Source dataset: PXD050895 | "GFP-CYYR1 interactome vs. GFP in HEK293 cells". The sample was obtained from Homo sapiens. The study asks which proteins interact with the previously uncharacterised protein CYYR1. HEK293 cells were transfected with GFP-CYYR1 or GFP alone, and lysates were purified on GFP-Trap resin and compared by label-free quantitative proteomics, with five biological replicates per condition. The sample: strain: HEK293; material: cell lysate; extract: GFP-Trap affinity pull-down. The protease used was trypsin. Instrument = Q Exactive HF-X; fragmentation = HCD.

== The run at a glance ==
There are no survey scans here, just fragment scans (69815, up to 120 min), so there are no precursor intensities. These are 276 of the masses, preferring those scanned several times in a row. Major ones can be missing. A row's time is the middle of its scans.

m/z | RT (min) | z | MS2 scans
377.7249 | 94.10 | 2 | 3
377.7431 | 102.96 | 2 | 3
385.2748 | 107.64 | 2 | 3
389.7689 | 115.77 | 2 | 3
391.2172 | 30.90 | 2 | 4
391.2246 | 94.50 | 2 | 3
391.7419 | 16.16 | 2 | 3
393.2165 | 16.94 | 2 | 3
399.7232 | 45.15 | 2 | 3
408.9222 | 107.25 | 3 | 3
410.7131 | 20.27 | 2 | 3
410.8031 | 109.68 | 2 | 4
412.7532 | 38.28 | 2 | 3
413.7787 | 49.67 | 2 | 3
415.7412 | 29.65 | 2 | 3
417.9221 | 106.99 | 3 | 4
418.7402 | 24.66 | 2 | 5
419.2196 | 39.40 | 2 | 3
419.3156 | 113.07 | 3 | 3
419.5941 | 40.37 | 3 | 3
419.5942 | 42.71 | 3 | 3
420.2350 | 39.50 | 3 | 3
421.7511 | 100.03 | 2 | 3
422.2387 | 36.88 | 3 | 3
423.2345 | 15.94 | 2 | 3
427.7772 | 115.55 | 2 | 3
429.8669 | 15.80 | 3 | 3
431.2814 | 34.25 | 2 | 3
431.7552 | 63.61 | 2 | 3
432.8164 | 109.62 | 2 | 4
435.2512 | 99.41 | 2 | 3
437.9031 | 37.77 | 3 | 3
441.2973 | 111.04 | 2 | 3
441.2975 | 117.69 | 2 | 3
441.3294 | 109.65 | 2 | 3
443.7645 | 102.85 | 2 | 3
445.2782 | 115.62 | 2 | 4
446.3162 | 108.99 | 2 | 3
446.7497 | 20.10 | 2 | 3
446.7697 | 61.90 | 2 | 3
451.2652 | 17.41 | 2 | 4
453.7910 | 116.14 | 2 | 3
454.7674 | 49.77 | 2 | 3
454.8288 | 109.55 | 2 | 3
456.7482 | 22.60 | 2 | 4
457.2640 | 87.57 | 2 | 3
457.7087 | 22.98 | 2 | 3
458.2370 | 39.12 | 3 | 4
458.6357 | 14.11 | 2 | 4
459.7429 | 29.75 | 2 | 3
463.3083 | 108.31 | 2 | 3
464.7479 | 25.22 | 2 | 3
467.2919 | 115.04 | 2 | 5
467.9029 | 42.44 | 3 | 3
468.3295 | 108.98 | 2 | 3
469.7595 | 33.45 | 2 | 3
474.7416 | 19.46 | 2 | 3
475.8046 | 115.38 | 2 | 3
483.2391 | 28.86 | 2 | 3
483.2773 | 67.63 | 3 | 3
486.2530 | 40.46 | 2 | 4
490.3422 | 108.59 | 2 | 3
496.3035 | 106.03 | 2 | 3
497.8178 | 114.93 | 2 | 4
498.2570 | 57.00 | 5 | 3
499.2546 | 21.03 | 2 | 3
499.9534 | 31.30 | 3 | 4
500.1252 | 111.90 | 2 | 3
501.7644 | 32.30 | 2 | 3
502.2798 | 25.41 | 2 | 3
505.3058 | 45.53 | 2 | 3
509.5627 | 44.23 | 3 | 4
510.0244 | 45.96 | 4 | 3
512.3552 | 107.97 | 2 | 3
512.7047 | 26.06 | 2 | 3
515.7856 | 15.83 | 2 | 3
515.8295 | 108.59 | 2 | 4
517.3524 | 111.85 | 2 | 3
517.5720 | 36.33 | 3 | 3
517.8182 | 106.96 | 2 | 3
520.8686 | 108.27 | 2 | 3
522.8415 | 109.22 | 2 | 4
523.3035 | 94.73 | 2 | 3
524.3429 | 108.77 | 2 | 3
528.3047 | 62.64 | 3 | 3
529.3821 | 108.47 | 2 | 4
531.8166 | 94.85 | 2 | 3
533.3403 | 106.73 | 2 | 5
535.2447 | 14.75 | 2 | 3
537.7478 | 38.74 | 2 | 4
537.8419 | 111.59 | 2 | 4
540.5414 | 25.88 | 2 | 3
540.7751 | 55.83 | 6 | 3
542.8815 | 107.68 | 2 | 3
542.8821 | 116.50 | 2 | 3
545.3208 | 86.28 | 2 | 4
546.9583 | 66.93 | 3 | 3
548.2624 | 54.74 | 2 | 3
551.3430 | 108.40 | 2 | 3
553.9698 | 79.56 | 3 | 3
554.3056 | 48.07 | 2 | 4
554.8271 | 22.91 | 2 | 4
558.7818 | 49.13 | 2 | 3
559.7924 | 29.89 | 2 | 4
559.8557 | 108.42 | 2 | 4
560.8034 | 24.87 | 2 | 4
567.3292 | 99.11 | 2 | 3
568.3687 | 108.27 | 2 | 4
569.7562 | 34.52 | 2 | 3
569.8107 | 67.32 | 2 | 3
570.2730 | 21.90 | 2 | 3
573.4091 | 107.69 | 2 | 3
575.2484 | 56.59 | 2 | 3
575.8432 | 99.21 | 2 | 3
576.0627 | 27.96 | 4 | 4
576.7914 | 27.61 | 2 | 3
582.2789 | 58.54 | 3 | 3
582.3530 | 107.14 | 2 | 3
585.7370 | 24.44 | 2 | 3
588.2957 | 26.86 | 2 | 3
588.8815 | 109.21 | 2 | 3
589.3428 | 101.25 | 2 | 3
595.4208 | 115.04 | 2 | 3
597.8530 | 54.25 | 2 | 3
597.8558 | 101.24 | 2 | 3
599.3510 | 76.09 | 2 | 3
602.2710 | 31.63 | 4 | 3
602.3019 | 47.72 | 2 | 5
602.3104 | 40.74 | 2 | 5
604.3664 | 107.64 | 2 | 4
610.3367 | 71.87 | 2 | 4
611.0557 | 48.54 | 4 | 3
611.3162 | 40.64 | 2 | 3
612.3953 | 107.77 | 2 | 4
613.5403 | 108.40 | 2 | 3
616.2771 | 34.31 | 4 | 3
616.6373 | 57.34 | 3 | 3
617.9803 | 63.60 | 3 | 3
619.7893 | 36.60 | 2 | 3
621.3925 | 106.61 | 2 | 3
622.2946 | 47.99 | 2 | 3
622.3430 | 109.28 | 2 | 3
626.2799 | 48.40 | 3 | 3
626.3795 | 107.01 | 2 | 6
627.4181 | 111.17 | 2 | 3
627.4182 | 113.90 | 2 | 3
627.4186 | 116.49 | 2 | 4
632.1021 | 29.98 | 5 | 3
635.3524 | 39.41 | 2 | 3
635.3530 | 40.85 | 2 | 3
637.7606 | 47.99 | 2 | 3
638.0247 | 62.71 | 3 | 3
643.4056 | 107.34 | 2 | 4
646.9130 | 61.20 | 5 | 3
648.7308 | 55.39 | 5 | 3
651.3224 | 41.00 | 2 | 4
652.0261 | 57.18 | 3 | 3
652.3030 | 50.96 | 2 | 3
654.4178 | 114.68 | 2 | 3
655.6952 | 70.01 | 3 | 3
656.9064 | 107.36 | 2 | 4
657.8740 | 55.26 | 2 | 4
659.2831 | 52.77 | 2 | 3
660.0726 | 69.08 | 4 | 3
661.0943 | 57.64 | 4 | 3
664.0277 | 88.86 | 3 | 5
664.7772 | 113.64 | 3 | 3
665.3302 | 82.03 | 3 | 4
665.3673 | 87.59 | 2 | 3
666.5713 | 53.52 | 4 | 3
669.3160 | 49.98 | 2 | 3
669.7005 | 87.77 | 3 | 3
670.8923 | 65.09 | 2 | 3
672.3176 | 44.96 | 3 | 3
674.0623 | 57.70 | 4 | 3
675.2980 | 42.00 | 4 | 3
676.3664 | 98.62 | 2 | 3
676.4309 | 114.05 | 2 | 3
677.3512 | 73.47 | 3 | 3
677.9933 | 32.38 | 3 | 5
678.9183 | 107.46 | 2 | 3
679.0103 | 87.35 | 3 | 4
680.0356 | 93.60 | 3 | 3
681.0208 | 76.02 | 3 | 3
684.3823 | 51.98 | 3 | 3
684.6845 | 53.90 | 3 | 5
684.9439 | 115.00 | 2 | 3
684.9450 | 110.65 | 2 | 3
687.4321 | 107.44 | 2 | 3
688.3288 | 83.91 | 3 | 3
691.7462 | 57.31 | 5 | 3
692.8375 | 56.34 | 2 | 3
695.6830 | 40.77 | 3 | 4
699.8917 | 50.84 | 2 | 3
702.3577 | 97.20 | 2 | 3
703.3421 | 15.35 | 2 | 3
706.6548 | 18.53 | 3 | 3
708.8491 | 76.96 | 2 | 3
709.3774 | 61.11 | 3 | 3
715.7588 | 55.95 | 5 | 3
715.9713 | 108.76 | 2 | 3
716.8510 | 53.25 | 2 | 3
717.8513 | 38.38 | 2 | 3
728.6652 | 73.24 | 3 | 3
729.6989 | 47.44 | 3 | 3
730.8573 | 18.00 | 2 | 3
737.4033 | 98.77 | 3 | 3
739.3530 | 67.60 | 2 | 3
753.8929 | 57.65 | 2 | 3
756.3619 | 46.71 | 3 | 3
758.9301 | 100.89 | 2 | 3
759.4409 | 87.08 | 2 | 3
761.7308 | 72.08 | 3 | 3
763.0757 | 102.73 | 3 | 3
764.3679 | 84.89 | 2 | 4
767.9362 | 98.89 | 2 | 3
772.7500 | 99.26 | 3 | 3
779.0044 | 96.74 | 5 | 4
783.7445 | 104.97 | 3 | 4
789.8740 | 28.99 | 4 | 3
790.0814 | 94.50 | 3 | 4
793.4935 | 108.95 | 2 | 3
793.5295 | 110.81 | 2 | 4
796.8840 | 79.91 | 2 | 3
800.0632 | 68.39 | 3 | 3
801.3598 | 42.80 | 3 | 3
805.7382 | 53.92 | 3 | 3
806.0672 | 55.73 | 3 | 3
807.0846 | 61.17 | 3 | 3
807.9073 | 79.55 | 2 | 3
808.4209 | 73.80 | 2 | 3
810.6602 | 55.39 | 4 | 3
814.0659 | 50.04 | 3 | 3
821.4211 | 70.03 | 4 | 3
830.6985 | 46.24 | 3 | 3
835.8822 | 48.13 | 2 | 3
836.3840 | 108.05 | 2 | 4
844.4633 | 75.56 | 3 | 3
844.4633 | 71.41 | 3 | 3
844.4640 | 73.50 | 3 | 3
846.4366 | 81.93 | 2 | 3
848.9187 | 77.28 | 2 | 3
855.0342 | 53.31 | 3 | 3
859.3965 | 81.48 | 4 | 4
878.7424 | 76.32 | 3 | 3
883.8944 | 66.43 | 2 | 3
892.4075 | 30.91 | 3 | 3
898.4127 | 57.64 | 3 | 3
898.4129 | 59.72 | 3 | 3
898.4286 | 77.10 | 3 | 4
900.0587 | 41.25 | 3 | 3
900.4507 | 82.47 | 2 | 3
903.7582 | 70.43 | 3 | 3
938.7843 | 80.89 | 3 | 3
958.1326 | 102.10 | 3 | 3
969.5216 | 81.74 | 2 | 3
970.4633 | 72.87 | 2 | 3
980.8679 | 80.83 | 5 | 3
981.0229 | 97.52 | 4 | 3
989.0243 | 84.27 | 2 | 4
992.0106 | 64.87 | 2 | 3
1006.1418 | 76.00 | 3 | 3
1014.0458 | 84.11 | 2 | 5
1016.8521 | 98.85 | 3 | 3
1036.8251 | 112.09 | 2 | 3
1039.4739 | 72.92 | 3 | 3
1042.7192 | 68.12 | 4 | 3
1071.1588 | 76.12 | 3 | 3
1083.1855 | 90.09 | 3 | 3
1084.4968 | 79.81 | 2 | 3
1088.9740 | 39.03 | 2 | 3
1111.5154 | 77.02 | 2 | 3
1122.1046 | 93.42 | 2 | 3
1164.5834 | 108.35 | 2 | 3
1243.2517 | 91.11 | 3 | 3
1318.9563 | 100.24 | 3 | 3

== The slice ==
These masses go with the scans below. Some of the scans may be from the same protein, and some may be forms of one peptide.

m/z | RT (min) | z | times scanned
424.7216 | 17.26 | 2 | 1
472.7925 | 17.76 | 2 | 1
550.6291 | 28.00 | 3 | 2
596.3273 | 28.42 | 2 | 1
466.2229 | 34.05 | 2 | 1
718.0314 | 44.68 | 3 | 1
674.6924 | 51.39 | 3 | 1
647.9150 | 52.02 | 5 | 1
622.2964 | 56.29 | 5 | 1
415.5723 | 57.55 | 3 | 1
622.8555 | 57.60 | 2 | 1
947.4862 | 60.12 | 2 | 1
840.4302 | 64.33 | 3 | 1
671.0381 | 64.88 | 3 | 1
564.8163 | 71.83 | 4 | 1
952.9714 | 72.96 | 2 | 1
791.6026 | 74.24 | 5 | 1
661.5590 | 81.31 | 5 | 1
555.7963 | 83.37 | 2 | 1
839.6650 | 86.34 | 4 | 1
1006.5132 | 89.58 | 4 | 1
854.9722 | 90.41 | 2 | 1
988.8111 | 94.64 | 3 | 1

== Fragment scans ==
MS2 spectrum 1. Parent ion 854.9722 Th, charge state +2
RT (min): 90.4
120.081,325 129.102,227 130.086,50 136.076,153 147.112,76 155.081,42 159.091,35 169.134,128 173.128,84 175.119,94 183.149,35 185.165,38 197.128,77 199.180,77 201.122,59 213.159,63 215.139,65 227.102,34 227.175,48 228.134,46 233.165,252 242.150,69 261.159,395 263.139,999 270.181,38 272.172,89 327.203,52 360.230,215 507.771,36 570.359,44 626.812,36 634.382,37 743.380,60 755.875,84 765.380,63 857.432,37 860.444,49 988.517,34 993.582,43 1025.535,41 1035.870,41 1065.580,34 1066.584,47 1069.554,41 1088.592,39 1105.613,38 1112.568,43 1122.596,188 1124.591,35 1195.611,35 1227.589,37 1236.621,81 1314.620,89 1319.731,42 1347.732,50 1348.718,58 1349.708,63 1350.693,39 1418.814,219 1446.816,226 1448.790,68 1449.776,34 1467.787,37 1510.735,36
Proposed sequence: FIVLNPTRFGTTVPF
Match confidence: 99%
Interpreted peaks: {"120.08": "F immonium", "169.13": "VP-28 internal", "173.13": "TV-28 internal", "185.17": "IV-28 internal", "197.13": "VP internal", "201.12": "TV internal", "213.16": "IV internal", "228.13": "LN internal", "233.17": "a2", "261.16": "b2", "263.14": "y2", "327.20": "VLN internal", "360.23": "b3", "1025.54": "y9", "1122.60": "y10", "1236.62": "y11", "1347.73": "b12", "1349.71": "y12", "1418.81": "a13", "1446.82": "b13", "1448.79": "y13"}

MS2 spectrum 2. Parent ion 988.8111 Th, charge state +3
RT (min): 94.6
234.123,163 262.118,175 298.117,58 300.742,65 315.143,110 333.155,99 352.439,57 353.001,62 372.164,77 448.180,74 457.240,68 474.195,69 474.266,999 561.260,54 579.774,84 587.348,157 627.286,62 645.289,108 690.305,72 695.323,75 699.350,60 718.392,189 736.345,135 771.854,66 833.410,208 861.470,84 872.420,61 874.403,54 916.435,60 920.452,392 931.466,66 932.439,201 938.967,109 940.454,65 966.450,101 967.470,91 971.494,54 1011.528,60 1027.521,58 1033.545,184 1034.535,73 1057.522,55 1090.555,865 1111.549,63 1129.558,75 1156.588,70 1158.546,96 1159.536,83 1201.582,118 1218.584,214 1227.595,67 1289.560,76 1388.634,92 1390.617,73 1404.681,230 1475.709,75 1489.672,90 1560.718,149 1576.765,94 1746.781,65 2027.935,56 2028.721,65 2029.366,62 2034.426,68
Proposed sequence: NFADLEKNPEMVTAWQGLSDMLPTTR
Match confidence: 99%
Interpreted peaks: {"234.12": "a2", "262.12": "b2", "315.14": "b3-18", "333.16": "b3", "372.16": "WQG internal", "448.18": "b4", "457.24": "y4-17", "474.27": "y4", "561.26": "b5", "579.77": "b10^2", "587.35": "y5", "645.29": "b11^2", "690.31": "b6", "718.39": "y6", "736.35": "b13-18^2", "771.85": "b14-18^2", "833.41": "y7", "920.45": "y8", "932.44": "b8", "966.45": "b17^2", "1033.55": "y9", "1057.52": "b19-18^2", "1090.56": "y10", "1129.56": "y20-17^2", "1158.55": "b10", "1201.58": "y11-17", "1218.58": "y11", "1289.56": "b11", "1388.63": "b12", "1404.68": "y12", "1475.71": "y13", "1489.67": "b13", "1560.72": "b14", "1576.77": "y14", "1746.78": "b15", "2027.94": "b18-17"}

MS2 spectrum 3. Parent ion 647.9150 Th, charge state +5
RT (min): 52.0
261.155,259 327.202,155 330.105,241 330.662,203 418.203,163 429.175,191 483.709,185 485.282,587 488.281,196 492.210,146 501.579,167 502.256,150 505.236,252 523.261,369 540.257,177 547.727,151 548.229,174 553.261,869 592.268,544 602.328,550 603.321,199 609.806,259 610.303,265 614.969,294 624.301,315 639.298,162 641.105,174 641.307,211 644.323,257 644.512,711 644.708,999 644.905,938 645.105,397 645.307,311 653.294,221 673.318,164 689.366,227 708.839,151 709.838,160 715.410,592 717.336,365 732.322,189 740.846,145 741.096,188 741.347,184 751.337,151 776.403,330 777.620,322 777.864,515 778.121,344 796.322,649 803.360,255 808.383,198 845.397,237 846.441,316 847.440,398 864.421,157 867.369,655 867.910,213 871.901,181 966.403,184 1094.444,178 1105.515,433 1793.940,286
Proposed sequence: KFENRDQYSHLLSDHFLPYQGHNSFR
Match confidence: 90%
Interpreted peaks: {"330.66": "y5^2", "501.58": "y12^3", "523.26": "y4", "553.26": "y9^2", "609.81": "y10^2", "610.30": "y10^2 13C", "624.30": "b15^3", "644.32": "y16^3", "644.51": "parent-17^5", "644.71": "parent-17^5 13C", "644.91": "parent-17^5 13C2", "645.11": "parent-17^5 13C3", "653.29": "b10^2", "673.32": "b16^3", "709.84": "b11^2", "717.34": "y6", "845.40": "y7", "1105.52": "y9"}
Probable co-eluting peptide: M[+15.9949]SMKEVDEQMLNVQNK/3 at m/z 647.30, with y2 261.16, y4 488.28, y5 602.33, y6 715.41, b9 1094.44

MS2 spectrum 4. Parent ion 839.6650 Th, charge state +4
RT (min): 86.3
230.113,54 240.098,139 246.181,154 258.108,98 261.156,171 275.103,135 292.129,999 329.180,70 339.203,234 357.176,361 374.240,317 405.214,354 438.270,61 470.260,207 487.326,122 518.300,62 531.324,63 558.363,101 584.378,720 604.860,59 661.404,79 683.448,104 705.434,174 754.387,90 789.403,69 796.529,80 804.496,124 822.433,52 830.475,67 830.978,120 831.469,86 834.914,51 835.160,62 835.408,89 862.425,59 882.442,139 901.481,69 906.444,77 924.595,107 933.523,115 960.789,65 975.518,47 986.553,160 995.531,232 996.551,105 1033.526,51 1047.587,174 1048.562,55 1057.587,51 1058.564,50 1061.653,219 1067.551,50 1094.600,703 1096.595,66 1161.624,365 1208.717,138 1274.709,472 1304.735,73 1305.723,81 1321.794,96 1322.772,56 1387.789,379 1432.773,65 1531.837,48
Proposed sequence: no confident match

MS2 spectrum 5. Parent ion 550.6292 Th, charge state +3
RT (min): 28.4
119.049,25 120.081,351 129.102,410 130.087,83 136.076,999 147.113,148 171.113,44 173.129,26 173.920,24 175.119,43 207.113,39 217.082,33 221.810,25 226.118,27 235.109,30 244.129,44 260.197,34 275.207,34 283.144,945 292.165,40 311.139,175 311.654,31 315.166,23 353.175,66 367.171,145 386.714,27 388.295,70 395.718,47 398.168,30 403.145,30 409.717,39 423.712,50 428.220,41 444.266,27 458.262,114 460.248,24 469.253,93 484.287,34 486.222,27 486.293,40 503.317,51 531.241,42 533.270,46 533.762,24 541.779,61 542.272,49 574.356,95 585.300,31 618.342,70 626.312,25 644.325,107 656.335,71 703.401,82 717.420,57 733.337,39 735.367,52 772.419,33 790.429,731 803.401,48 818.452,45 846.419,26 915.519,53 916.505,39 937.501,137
Proposed sequence: YKQSLDPTVDEVKK
Match confidence: 99%
Interpreted peaks: {"129.10": "y1-18", "130.09": "y1-17", "136.08": "Y immonium", "147.11": "y1", "275.21": "y2", "292.17": "b2", "458.26": "y8^2", "486.29": "y4-17", "503.32": "y4", "618.34": "y5", "717.42": "y6", "735.37": "b6", "818.45": "y7", "915.52": "y8"}
Probable co-eluting peptide: YFSEADKIK/2 at m/z 550.78, with y2 260.20, b2 311.14, y3 388.30, b3 398.17, y5 574.36, y6 703.40, y7 790.43, y8 937.50

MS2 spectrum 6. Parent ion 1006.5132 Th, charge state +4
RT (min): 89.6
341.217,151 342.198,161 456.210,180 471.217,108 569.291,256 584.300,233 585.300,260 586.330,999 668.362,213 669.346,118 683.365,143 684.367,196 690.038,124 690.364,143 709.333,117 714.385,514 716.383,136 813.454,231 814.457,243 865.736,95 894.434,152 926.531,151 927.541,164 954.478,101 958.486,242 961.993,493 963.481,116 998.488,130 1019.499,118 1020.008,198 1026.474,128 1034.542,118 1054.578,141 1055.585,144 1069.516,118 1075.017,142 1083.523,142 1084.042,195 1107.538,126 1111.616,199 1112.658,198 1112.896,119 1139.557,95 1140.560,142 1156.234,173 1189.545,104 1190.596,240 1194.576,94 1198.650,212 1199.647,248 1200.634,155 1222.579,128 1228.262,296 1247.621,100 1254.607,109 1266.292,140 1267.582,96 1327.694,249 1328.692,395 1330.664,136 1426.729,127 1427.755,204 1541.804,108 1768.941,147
Proposed sequence: DLLTDEPFSRQDIITLQDPTNLDKFNVSNFYHVK
Match confidence: 90%
Interpreted peaks: {"342.20": "b3", "683.37": "y11-17^2", "709.33": "b12^2", "894.43": "y7", "961.99": "y16^2", "1019.50": "y17^2", "1020.01": "y17^2 13C", "1075.02": "y18-17^2", "1083.52": "y18^2", "1107.54": "y9", "1112.90": "y28^3", "1190.60": "y20^2", "1254.61": "y10"}

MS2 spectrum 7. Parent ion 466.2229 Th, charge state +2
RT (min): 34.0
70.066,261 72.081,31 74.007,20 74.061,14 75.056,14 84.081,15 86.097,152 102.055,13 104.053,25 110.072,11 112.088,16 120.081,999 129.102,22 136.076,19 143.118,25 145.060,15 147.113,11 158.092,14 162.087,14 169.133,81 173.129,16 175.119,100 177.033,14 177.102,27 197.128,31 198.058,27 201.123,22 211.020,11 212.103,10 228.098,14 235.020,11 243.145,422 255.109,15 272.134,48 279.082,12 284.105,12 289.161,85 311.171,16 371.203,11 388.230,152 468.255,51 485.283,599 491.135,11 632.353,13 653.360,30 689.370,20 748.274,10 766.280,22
Proposed sequence: M[+15.9949]MYLTTR
Match confidence: 75%
Also possible: MM[+15.9949]YLTTR [10%]; other [15%]
The peaks do not settle the modification site.
Interpreted peaks (top candidate): {"74.06": "T immonium", "86.10": "L/I immonium", "104.05": "M immonium", "112.09": "R-17 immonium", "136.08": "Y immonium", "158.09": "y1-17", "175.12": "y1", "279.08": "b2", "653.36": "y5"}

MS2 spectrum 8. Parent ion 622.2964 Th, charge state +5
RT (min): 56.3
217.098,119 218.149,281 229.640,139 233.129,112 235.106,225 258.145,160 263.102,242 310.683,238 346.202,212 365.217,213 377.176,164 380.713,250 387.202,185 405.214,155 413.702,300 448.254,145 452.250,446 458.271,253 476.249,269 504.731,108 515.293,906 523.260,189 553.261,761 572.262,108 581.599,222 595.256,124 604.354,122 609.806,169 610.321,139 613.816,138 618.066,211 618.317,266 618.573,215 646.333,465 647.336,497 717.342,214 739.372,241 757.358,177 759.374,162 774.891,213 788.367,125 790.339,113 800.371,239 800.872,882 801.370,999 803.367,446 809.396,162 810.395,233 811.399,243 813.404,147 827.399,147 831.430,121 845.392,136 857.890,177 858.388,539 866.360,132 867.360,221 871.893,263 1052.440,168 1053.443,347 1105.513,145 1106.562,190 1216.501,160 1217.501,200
Relative to scan 3, this peptide measures about 128.09 Da lighter. Shared peaks include scan 3's y4, y6, y7, y9, y9^2 and y10^2. Moved by the same mass, divided by the ion's charge: scan 3's b15^3 to 581.60 (b14^3 here).
Proposed sequence: FENRDQYSHLLSDHFLPYQGHNSFR
Match confidence: 90%
Interpreted peaks: {"504.73": "y8^2", "523.26": "y4", "553.26": "y9^2", "581.60": "b14^3", "609.81": "y10^2", "717.34": "y6", "790.34": "b6", "800.37": "y13-18^2", "800.87": "y13-17^2", "801.37": "y13-17^2 13C", "803.37": "b13^2", "827.40": "y7-18", "845.39": "y7", "871.89": "b14^2", "1105.51": "y9"}
Probable co-eluting peptide: FDSSDRSAWYMGPVSR/3 at m/z 620.95, with b2 263.10, y4 458.27, y5 515.29, y6 646.33, y7 809.40, b8 866.36, b9 1052.44

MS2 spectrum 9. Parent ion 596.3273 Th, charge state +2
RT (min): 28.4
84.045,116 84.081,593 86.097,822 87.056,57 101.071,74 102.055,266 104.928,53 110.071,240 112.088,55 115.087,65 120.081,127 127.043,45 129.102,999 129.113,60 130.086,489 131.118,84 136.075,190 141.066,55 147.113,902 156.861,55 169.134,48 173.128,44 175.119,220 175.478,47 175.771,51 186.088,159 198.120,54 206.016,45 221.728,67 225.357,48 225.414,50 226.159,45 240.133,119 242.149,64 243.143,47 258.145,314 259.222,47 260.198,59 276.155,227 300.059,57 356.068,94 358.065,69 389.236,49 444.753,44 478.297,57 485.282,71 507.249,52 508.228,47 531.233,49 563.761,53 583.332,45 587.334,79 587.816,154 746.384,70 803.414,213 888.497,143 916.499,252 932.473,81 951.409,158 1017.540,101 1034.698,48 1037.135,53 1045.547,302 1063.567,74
Proposed sequence: ANLRQYGLEK
Match confidence: 99%
Interpreted peaks: {"84.05": "E-18 immonium", "84.08": "K-17 immonium", "86.10": "L/I immonium", "87.06": "N immonium", "101.07": "Q immonium", "102.06": "E immonium", "112.09": "R-17 immonium", "129.10": "y1-18", "129.11": "R immonium", "130.09": "y1-17", "136.08": "Y immonium", "147.11": "y1", "186.09": "b2", "258.15": "y2-18", "276.16": "y2", "389.24": "y3", "583.33": "b5", "587.82": "parent-17^2", "746.38": "b6", "803.41": "b7", "916.50": "b8", "1045.55": "b9"}

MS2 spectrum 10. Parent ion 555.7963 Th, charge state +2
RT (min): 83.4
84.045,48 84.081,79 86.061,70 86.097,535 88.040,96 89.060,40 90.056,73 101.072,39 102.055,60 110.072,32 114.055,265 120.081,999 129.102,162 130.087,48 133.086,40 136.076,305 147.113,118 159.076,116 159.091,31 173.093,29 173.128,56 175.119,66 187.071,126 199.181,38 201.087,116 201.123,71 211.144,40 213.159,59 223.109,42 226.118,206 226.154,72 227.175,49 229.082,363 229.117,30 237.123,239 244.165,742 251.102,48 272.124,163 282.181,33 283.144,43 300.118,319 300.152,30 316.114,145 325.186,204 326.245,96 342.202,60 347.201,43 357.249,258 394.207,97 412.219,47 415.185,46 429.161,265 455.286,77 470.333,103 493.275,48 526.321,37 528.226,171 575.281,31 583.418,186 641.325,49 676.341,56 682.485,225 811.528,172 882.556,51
Proposed sequence: no peptide assigned

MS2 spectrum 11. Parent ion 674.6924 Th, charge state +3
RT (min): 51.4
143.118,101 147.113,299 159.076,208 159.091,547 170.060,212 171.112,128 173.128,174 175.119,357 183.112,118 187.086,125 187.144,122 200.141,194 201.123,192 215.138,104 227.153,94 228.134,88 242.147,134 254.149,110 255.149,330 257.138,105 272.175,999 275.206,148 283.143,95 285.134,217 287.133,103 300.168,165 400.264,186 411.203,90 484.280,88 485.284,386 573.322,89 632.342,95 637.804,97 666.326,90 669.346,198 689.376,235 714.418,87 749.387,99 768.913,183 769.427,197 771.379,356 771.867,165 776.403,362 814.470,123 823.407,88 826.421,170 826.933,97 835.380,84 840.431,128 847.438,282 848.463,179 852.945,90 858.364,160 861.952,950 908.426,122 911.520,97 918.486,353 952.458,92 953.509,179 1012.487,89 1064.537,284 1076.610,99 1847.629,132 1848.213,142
Proposed sequence: WIADGQRELIESYSVKK
Match confidence: 90%
Interpreted peaks: {"147.11": "y1", "159.09": "W immonium", "272.18": "a2", "275.21": "y2", "300.17": "b2", "768.91": "y13^2", "823.41": "y7-17", "826.42": "y14^2", "840.43": "y7", "852.95": "y15-18^2", "861.95": "y15^2", "918.49": "y16^2", "953.51": "y8"}

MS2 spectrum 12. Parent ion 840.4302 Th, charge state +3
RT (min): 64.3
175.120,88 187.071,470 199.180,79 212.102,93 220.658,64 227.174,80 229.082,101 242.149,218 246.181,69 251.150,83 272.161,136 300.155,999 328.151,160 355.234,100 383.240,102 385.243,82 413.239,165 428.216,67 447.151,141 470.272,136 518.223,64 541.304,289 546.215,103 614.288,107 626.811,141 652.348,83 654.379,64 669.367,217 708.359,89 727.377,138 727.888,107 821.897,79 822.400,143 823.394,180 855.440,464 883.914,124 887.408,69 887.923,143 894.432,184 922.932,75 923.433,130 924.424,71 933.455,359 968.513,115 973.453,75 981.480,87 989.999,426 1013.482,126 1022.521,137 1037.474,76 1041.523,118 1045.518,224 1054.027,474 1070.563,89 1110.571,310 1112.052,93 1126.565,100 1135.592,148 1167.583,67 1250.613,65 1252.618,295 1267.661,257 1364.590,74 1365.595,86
Proposed sequence: GEILQIVNREDPNWWQASHVK
Match confidence: 99%
Interpreted peaks: {"187.07": "b2", "199.18": "IL-28 internal", "212.10": "PN internal", "227.17": "IL internal", "242.15": "LQ internal", "246.18": "y2", "272.16": "a3", "300.16": "b3", "355.23": "ILQ internal", "383.24": "y3", "385.24": "a4", "413.24": "b4", "470.27": "y4", "626.81": "y10^2", "654.38": "b6", "669.37": "y6", "855.44": "y7", "883.91": "y14^2", "933.46": "y15^2", "981.48": "b16-17^2", "990.00": "b16^2", "1041.52": "y8", "1045.52": "y17-17^2", "1054.03": "y17^2", "1110.57": "y18^2", "1252.62": "y10", "1267.66": "b11"}

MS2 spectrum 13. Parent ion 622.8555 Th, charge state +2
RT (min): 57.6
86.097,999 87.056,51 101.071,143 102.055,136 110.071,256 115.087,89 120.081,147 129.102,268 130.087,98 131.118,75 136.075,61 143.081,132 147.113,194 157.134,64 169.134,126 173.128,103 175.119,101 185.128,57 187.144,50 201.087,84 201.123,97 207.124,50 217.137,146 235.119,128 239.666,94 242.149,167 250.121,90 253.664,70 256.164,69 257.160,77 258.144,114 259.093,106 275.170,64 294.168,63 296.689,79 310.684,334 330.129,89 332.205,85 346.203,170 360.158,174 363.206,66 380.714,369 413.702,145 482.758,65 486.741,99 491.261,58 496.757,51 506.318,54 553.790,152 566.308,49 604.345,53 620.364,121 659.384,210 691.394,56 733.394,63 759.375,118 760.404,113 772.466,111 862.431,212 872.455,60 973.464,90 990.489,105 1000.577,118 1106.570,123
Proposed sequence: LMDLLGEGLKR
Match confidence: 99%
Interpreted peaks: {"86.10": "L/I immonium", "102.06": "E immonium", "175.12": "y1", "217.14": "a2", "360.16": "b3", "566.31": "y10^2", "659.38": "y6", "772.47": "y7", "1000.58": "y9"}
Probable co-eluting peptide: AALQEELQLCK/2 at m/z 623.33, with b2 143.08, y1 147.11, y2 250.12, b3 256.16, y3 363.21, y4 491.26, y5 604.35, y6 733.39, y7 862.43, y8 990.49

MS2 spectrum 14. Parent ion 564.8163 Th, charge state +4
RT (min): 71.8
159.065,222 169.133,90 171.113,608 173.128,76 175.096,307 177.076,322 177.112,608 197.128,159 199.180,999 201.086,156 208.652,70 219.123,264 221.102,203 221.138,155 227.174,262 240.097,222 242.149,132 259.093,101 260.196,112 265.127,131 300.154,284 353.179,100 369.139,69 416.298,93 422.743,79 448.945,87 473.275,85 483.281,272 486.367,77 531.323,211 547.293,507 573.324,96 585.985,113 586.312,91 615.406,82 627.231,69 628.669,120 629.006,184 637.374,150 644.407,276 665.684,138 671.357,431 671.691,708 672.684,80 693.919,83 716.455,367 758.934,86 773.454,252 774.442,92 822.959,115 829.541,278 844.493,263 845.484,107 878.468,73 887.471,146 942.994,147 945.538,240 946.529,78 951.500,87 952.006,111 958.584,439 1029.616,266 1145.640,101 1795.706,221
Proposed sequence: LLQQEEEIKSLTAEIDRLK
Match confidence: 99%
Interpreted peaks: {"199.18": "a2", "208.65": "y3^2", "227.17": "b2", "260.20": "y2", "416.30": "y3", "422.74": "y7^2", "473.28": "y8^2", "531.32": "y4", "547.29": "b9-18^2", "573.32": "y10^2", "637.37": "y11^2", "644.41": "y5", "693.92": "y12^2", "773.45": "y6", "822.96": "y14^2", "844.49": "y7", "878.47": "y15-18^2", "887.47": "y15^2", "942.99": "y16-17^2", "945.54": "y8", "951.50": "y16^2", "952.01": "y16^2 13C", "1145.64": "y10"}
Probable co-eluting peptide: VAEITELILK/2 at m/z 564.85, with b2 171.11, b3 300.15, y4 486.37, y5 615.41, y6 716.46, y7 829.54, y8 958.58, y9 1029.62

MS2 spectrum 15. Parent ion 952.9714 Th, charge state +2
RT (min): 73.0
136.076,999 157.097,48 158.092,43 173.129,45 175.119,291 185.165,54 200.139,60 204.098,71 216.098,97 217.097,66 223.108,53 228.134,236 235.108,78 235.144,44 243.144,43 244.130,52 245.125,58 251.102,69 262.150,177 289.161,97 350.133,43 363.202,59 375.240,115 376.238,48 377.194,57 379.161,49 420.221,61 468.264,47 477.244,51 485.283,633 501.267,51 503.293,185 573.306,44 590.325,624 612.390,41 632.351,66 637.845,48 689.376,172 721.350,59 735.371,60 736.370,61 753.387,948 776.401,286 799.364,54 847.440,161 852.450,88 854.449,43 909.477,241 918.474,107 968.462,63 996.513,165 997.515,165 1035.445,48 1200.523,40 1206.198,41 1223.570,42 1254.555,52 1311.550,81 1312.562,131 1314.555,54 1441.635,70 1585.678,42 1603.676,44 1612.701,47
Proposed sequence: TAAKEPPGSEPSAFAFLNA
Match confidence: 90%
Interpreted peaks: {"204.10": "y2", "244.13": "b3", "420.22": "b9^2", "501.27": "b5", "721.35": "b15^2", "735.37": "b8-17", "736.37": "y7-17", "753.39": "y7", "968.46": "b10", "1223.57": "b13"}

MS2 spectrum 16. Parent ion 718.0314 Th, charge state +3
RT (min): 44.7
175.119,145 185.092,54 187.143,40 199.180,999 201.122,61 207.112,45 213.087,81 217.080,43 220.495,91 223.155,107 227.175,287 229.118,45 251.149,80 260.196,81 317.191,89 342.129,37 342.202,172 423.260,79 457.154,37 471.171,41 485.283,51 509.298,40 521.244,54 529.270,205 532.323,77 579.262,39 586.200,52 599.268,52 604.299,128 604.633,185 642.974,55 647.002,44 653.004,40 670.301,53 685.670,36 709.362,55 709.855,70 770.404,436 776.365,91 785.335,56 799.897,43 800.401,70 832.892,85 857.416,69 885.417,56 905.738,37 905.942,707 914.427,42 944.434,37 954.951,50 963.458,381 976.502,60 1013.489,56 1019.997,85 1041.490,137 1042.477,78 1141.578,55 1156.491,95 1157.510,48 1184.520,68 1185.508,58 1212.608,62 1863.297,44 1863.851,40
Proposed sequence: IIDPDEEKAKQDPSYYLK
Match confidence: 99%
Interpreted peaks: {"185.09": "PS internal", "199.18": "a2", "201.12": "ID-28 internal", "213.09": "DP internal", "227.18": "b2", "229.12": "ID internal", "260.20": "y2", "342.13": "PDE internal", "342.20": "b3", "423.26": "y3", "457.15": "DPDE internal", "471.17": "PDEE internal", "599.27": "PDEEK internal", "604.30": "y15^3", "604.63": "y15^3 13C", "670.30": "PDEEKA internal", "770.40": "y6", "799.90": "y13^2", "800.40": "y13^2 13C", "857.42": "y14^2", "905.94": "y15^2", "954.95": "y16-17^2", "963.46": "y16^2", "1013.49": "y8", "1020.00": "y17^2", "1141.58": "y9", "1212.61": "y10"}

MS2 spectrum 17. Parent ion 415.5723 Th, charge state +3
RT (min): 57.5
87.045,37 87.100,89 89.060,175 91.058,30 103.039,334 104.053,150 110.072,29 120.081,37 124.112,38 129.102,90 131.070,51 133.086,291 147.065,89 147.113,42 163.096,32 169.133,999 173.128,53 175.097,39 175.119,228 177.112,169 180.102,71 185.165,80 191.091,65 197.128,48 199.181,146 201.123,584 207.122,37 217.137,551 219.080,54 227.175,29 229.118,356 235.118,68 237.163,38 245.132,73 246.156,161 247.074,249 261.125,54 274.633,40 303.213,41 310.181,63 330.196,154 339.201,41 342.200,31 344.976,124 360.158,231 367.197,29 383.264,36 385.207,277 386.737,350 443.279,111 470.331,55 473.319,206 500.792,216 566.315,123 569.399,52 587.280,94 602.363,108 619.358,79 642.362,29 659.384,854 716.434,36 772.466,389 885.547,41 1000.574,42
The same neutral mass as scan 13, at another charge and at about the same time. Shared peaks include scan 13's b3, y1, y6, y7, y9 and y10^2.
Proposed sequence: LMDLLGEGLKR
Match confidence: 99%
Interpreted peaks: {"104.05": "M immonium", "175.12": "y1", "199.18": "LL-28 internal", "201.12": "DL-28 internal", "217.14": "a2", "219.08": "MD-28 internal", "227.18": "LL internal", "229.12": "DL internal", "237.16": "y4^2", "245.13": "b2", "247.07": "MD internal", "303.21": "y2", "330.20": "y6^2", "342.20": "DLL internal", "360.16": "b3", "386.74": "y7^2", "443.28": "y8^2", "473.32": "y4", "500.79": "y9^2", "566.32": "y10^2", "602.36": "y5", "642.36": "y6-17", "659.38": "y6", "772.47": "y7", "885.55": "y8", "1000.57": "y9"}

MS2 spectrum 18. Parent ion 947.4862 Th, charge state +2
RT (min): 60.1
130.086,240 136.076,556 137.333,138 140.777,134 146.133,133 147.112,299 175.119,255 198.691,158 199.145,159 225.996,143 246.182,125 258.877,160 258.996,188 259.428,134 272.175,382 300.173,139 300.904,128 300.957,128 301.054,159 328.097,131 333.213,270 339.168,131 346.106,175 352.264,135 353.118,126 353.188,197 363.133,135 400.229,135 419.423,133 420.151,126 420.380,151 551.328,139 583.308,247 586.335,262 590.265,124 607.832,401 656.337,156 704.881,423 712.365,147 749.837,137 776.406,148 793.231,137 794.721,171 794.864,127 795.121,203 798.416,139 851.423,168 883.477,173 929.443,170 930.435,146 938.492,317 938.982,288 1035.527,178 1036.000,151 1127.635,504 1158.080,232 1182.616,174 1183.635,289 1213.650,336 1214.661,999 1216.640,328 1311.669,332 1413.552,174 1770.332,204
Compared with scan 11, the neutral mass is about 128.10 Da lighter. The peaks in common include scan 11's b2 and y1. Moved by the same mass, divided by the ion's charge: scan 11's y13^2 to 704.88 (y12^2 here).
Proposed sequence: WIADGQRELIESYSVK
Match confidence: 90%
Interpreted peaks: {"130.09": "y1-17", "136.08": "Y immonium", "147.11": "y1", "246.18": "y2", "272.18": "a2", "300.17": "b2", "333.21": "y3", "583.31": "y5", "656.34": "b11^2", "704.88": "y12^2", "938.49": "parent-18^2", "938.98": "parent-17^2", "1182.62": "b10", "1311.67": "b11"}

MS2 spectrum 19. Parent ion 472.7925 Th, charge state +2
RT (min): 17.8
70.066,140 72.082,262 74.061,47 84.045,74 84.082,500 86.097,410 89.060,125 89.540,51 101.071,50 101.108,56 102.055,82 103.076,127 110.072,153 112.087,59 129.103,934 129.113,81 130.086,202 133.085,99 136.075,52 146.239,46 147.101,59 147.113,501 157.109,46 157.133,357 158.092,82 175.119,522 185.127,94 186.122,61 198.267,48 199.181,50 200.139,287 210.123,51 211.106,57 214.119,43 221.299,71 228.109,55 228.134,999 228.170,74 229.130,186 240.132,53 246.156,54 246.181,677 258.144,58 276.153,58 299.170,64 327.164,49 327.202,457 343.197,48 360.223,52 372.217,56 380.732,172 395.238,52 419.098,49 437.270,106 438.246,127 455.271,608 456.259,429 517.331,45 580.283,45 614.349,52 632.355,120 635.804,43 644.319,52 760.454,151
Proposed sequence: ALKDKIEK
Match confidence: 90%
Interpreted peaks: {"84.05": "E-18 immonium", "84.08": "K-17 immonium", "86.10": "L/I immonium", "101.11": "K immonium", "102.06": "E immonium", "129.10": "y1-18", "130.09": "y1-17", "147.11": "y1", "157.13": "a2", "185.13": "b2", "258.14": "y2-18", "276.15": "y2", "372.22": "y3-17", "380.73": "y6^2", "437.27": "y7^2", "517.33": "y4", "614.35": "y5-18", "632.36": "y5", "760.45": "y6"}

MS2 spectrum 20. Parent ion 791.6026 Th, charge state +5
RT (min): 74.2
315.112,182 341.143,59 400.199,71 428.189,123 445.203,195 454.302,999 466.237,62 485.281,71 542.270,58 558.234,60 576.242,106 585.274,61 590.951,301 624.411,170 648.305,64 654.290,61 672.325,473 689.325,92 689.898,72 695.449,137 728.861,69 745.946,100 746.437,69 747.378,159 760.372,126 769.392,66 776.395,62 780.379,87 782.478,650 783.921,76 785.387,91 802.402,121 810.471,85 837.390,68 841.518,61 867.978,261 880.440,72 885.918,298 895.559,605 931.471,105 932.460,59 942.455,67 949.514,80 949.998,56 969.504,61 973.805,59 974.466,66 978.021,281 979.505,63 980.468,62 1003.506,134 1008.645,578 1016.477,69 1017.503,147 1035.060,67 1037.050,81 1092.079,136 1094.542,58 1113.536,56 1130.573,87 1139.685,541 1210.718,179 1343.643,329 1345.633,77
Proposed sequence: VNLKKPQHVFSVLEDYGLDPNCIPENPHNIYFGR picked at isotope +1
Match confidence: 90%
Interpreted peaks: {"315.11": "PNC internal", "341.14": "PEN internal", "542.27": "y4", "590.95": "y15^3", "654.29": "PNCIPE internal", "672.33": "y11^2", "728.86": "y12^2", "745.95": "b13^2", "769.39": "y6", "780.38": "y13^2", "810.47": "b14^2", "837.39": "y14^2", "867.98": "b15^2", "885.92": "y15^2", "949.51": "b16^2", "969.50": "b17-17^2", "978.02": "b17^2", "1003.51": "y8", "1092.08": "b19^2", "1343.64": "y11"}

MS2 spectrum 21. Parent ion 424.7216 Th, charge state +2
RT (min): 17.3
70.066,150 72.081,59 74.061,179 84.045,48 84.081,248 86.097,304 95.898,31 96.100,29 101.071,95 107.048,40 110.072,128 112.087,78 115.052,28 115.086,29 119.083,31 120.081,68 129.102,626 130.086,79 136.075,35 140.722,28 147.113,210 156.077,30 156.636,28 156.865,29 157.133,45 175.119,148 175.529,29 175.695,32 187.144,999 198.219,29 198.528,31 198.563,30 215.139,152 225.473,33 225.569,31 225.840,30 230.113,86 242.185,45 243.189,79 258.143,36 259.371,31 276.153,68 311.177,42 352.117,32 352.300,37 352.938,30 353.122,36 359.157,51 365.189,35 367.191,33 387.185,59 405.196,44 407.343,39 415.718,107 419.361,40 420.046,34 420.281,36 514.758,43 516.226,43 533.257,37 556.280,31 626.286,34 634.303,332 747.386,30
Proposed sequence: TLTQEEK
Match confidence: 99%
Interpreted peaks: {"74.06": "a1", "84.05": "E-18 immonium", "84.08": "K-17 immonium", "86.10": "L/I immonium", "101.07": "Q immonium", "129.10": "y1-18", "130.09": "y1-17", "147.11": "y1", "187.14": "a2", "215.14": "b2", "230.11": "TQ internal", "258.14": "y2-18", "276.15": "y2", "359.16": "TQE internal", "365.19": "y6-18^2", "387.19": "y3-18", "405.20": "y3", "415.72": "parent-18^2", "516.23": "y4-17", "533.26": "y4", "634.30": "y5", "747.39": "y6"}

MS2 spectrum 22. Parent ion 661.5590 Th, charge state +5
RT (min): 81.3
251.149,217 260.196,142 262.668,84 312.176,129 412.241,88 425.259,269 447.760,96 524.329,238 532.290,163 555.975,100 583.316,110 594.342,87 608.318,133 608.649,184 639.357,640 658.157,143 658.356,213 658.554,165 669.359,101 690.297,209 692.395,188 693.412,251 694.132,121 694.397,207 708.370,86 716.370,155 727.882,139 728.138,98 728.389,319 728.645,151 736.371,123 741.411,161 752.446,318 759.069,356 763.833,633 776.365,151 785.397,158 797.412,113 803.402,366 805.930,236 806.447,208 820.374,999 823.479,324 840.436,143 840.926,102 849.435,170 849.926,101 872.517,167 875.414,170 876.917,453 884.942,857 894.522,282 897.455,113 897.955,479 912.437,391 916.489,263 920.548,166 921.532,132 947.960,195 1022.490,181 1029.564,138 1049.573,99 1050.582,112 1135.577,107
Proposed sequence: [-17.0265]-QGLLHVGDIIKEVNGHEVGNNPKELQELLK
Match confidence: 90%
Interpreted peaks: {"260.20": "y2", "532.29": "b5", "583.32": "y15^3", "608.32": "b17^3", "608.65": "b17^3 13C", "658.16": "parent-17^5", "658.36": "parent-17^5 13C", "658.55": "parent-17^5 13C2", "716.37": "y19^3", "736.37": "b21^3", "741.41": "y13^2", "759.07": "y20^3", "785.40": "b8-18", "797.41": "y14-17^2", "803.40": "b8", "805.93": "y14^2", "872.52": "y7", "916.49": "b9", "1029.56": "b10"}
Probable co-eluting peptide: HLAGYEQQDAHEFLIAALDVLHR/4 at m/z 662.34, with b2 251.15, y2 312.18, y3 425.26, y4 524.33, y5 639.36, y7 823.48

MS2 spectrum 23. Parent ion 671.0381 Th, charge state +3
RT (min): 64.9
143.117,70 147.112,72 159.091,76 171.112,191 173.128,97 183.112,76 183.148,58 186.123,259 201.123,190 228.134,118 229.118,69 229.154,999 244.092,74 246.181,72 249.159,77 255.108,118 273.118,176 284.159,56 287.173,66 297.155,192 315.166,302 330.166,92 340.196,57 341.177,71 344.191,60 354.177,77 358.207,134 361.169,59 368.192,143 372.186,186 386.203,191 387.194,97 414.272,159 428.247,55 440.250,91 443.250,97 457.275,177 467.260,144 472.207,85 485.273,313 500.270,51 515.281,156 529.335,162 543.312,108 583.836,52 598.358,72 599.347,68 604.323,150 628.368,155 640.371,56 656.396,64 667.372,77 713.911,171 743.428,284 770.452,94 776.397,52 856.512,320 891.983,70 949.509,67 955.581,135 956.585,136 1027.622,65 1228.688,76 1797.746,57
Proposed sequence: LDDQIFLNRNPGVPSVVK
Match confidence: 99%
Interpreted peaks: {"147.11": "y1", "173.13": "y3^2", "201.12": "a2", "229.12": "b2", "229.15": "y2-17", "246.18": "y2", "284.16": "VPS internal", "368.19": "NPGV internal", "414.27": "y4-18", "440.25": "y9-17^2", "472.21": "b4", "529.34": "y5", "583.84": "y11^2", "640.37": "y12^2", "713.91": "y13^2", "770.45": "y14^2", "949.51": "y17^2"}
Probable co-eluting peptide: LGGSAVISLEGKPL/2 at m/z 670.89, with b2 171.11, b3 228.13, b4 315.17, b5 386.20, b6 485.27, y5 543.31, b7 598.36, y6 656.40, y7 743.43, y8 856.51, y9 955.58

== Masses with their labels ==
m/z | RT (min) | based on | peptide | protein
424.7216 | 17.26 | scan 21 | TLTQEEK | TRMT11
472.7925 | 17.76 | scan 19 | ALKDKIEK | -
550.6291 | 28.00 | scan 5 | YKQSLDPTVDEVKK | RPTOR
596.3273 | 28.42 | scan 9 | ANLRQYGLEK | TRMT11
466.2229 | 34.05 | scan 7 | M[+15.9949]MYLTTR (site uncertain) | PALS2
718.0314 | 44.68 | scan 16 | IIDPDEEKAKQDPSYYLK | PPIL2
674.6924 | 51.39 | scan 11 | WIADGQRELIESYSVKK | TRMT11
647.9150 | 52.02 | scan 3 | KFENRDQYSHLLSDHFLPYQGHNSFR | TRMT11
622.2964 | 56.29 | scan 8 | FENRDQYSHLLSDHFLPYQGHNSFR | TRMT11
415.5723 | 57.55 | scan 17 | LMDLLGEGLKR | RARS1
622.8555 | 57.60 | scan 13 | LMDLLGEGLKR | RARS1
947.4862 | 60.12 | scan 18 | WIADGQRELIESYSVK | TRMT11
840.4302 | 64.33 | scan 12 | GEILQIVNREDPNWWQASHVK | PALS2
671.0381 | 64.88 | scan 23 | LDDQIFLNRNPGVPSVVK | RPTOR
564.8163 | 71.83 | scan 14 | LLQQEEEIKSLTAEIDRLK | RARS1
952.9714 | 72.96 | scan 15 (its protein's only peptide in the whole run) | TAAKEPPGSEPSAFAFLNA | TEPSIN (rests on one peptide)
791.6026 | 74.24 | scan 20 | VNLKKPQHVFSVLEDYGLDPNCIPENPHNIYFGR picked at isotope +1 | TRMT11
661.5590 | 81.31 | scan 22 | [-17.0265]-QGLLHVGDIIKEVNGHEVGNNPKELQELLK | PALS2
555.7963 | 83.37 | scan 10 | unlabelled | -
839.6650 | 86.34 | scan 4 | unlabelled | -
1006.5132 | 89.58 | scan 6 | DLLTDEPFSRQDIITLQDPTNLDKFNVSNFYHVK | PPIL2
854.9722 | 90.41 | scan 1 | FIVLNPTRFGTTVPF | PALS2
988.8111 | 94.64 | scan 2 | NFADLEKNPEMVTAWQGLSDMLPTTR | RPTOR

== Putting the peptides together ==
- Scans 1, 7, 12 and 22: 4 peptides of Protein PALS2 (PALS2, Q9NZW5). These scans cover residues 166-195, 246-266, 309-315 and 358-372 of its 540 residues.
- Scans 2, 5 and 23: 3 peptides of Regulatory-associated protein of mTOR (RPTOR, Q8N122). These scans cover residues 119-132, 1013-1030 and 1098-1123 of its 1335 residues.
- Scans 3, 8, 9, 11, 18, 20 and 21: 7 peptides of tRNA (guanine(10)-N(2))-methyltransferase TRMT11 (TRMT11, Q7Z4G4). These scans cover residues 118-124, 140-190, 272-281 and 418-443 of its 463 residues.
- Scans 6 and 16: 2 peptides of RING-type E3 ubiquitin-protein ligase PPIL2 (PPIL2, Q13356). These scans cover residues 143-176 and 181-198 of its 520 residues.
- Scans 13, 14 and 17: 2 peptides of Arginine--tRNA ligase, cytoplasmic (RARS1, P54136). These scans cover residues 12-30 and 462-472 of its 660 residues.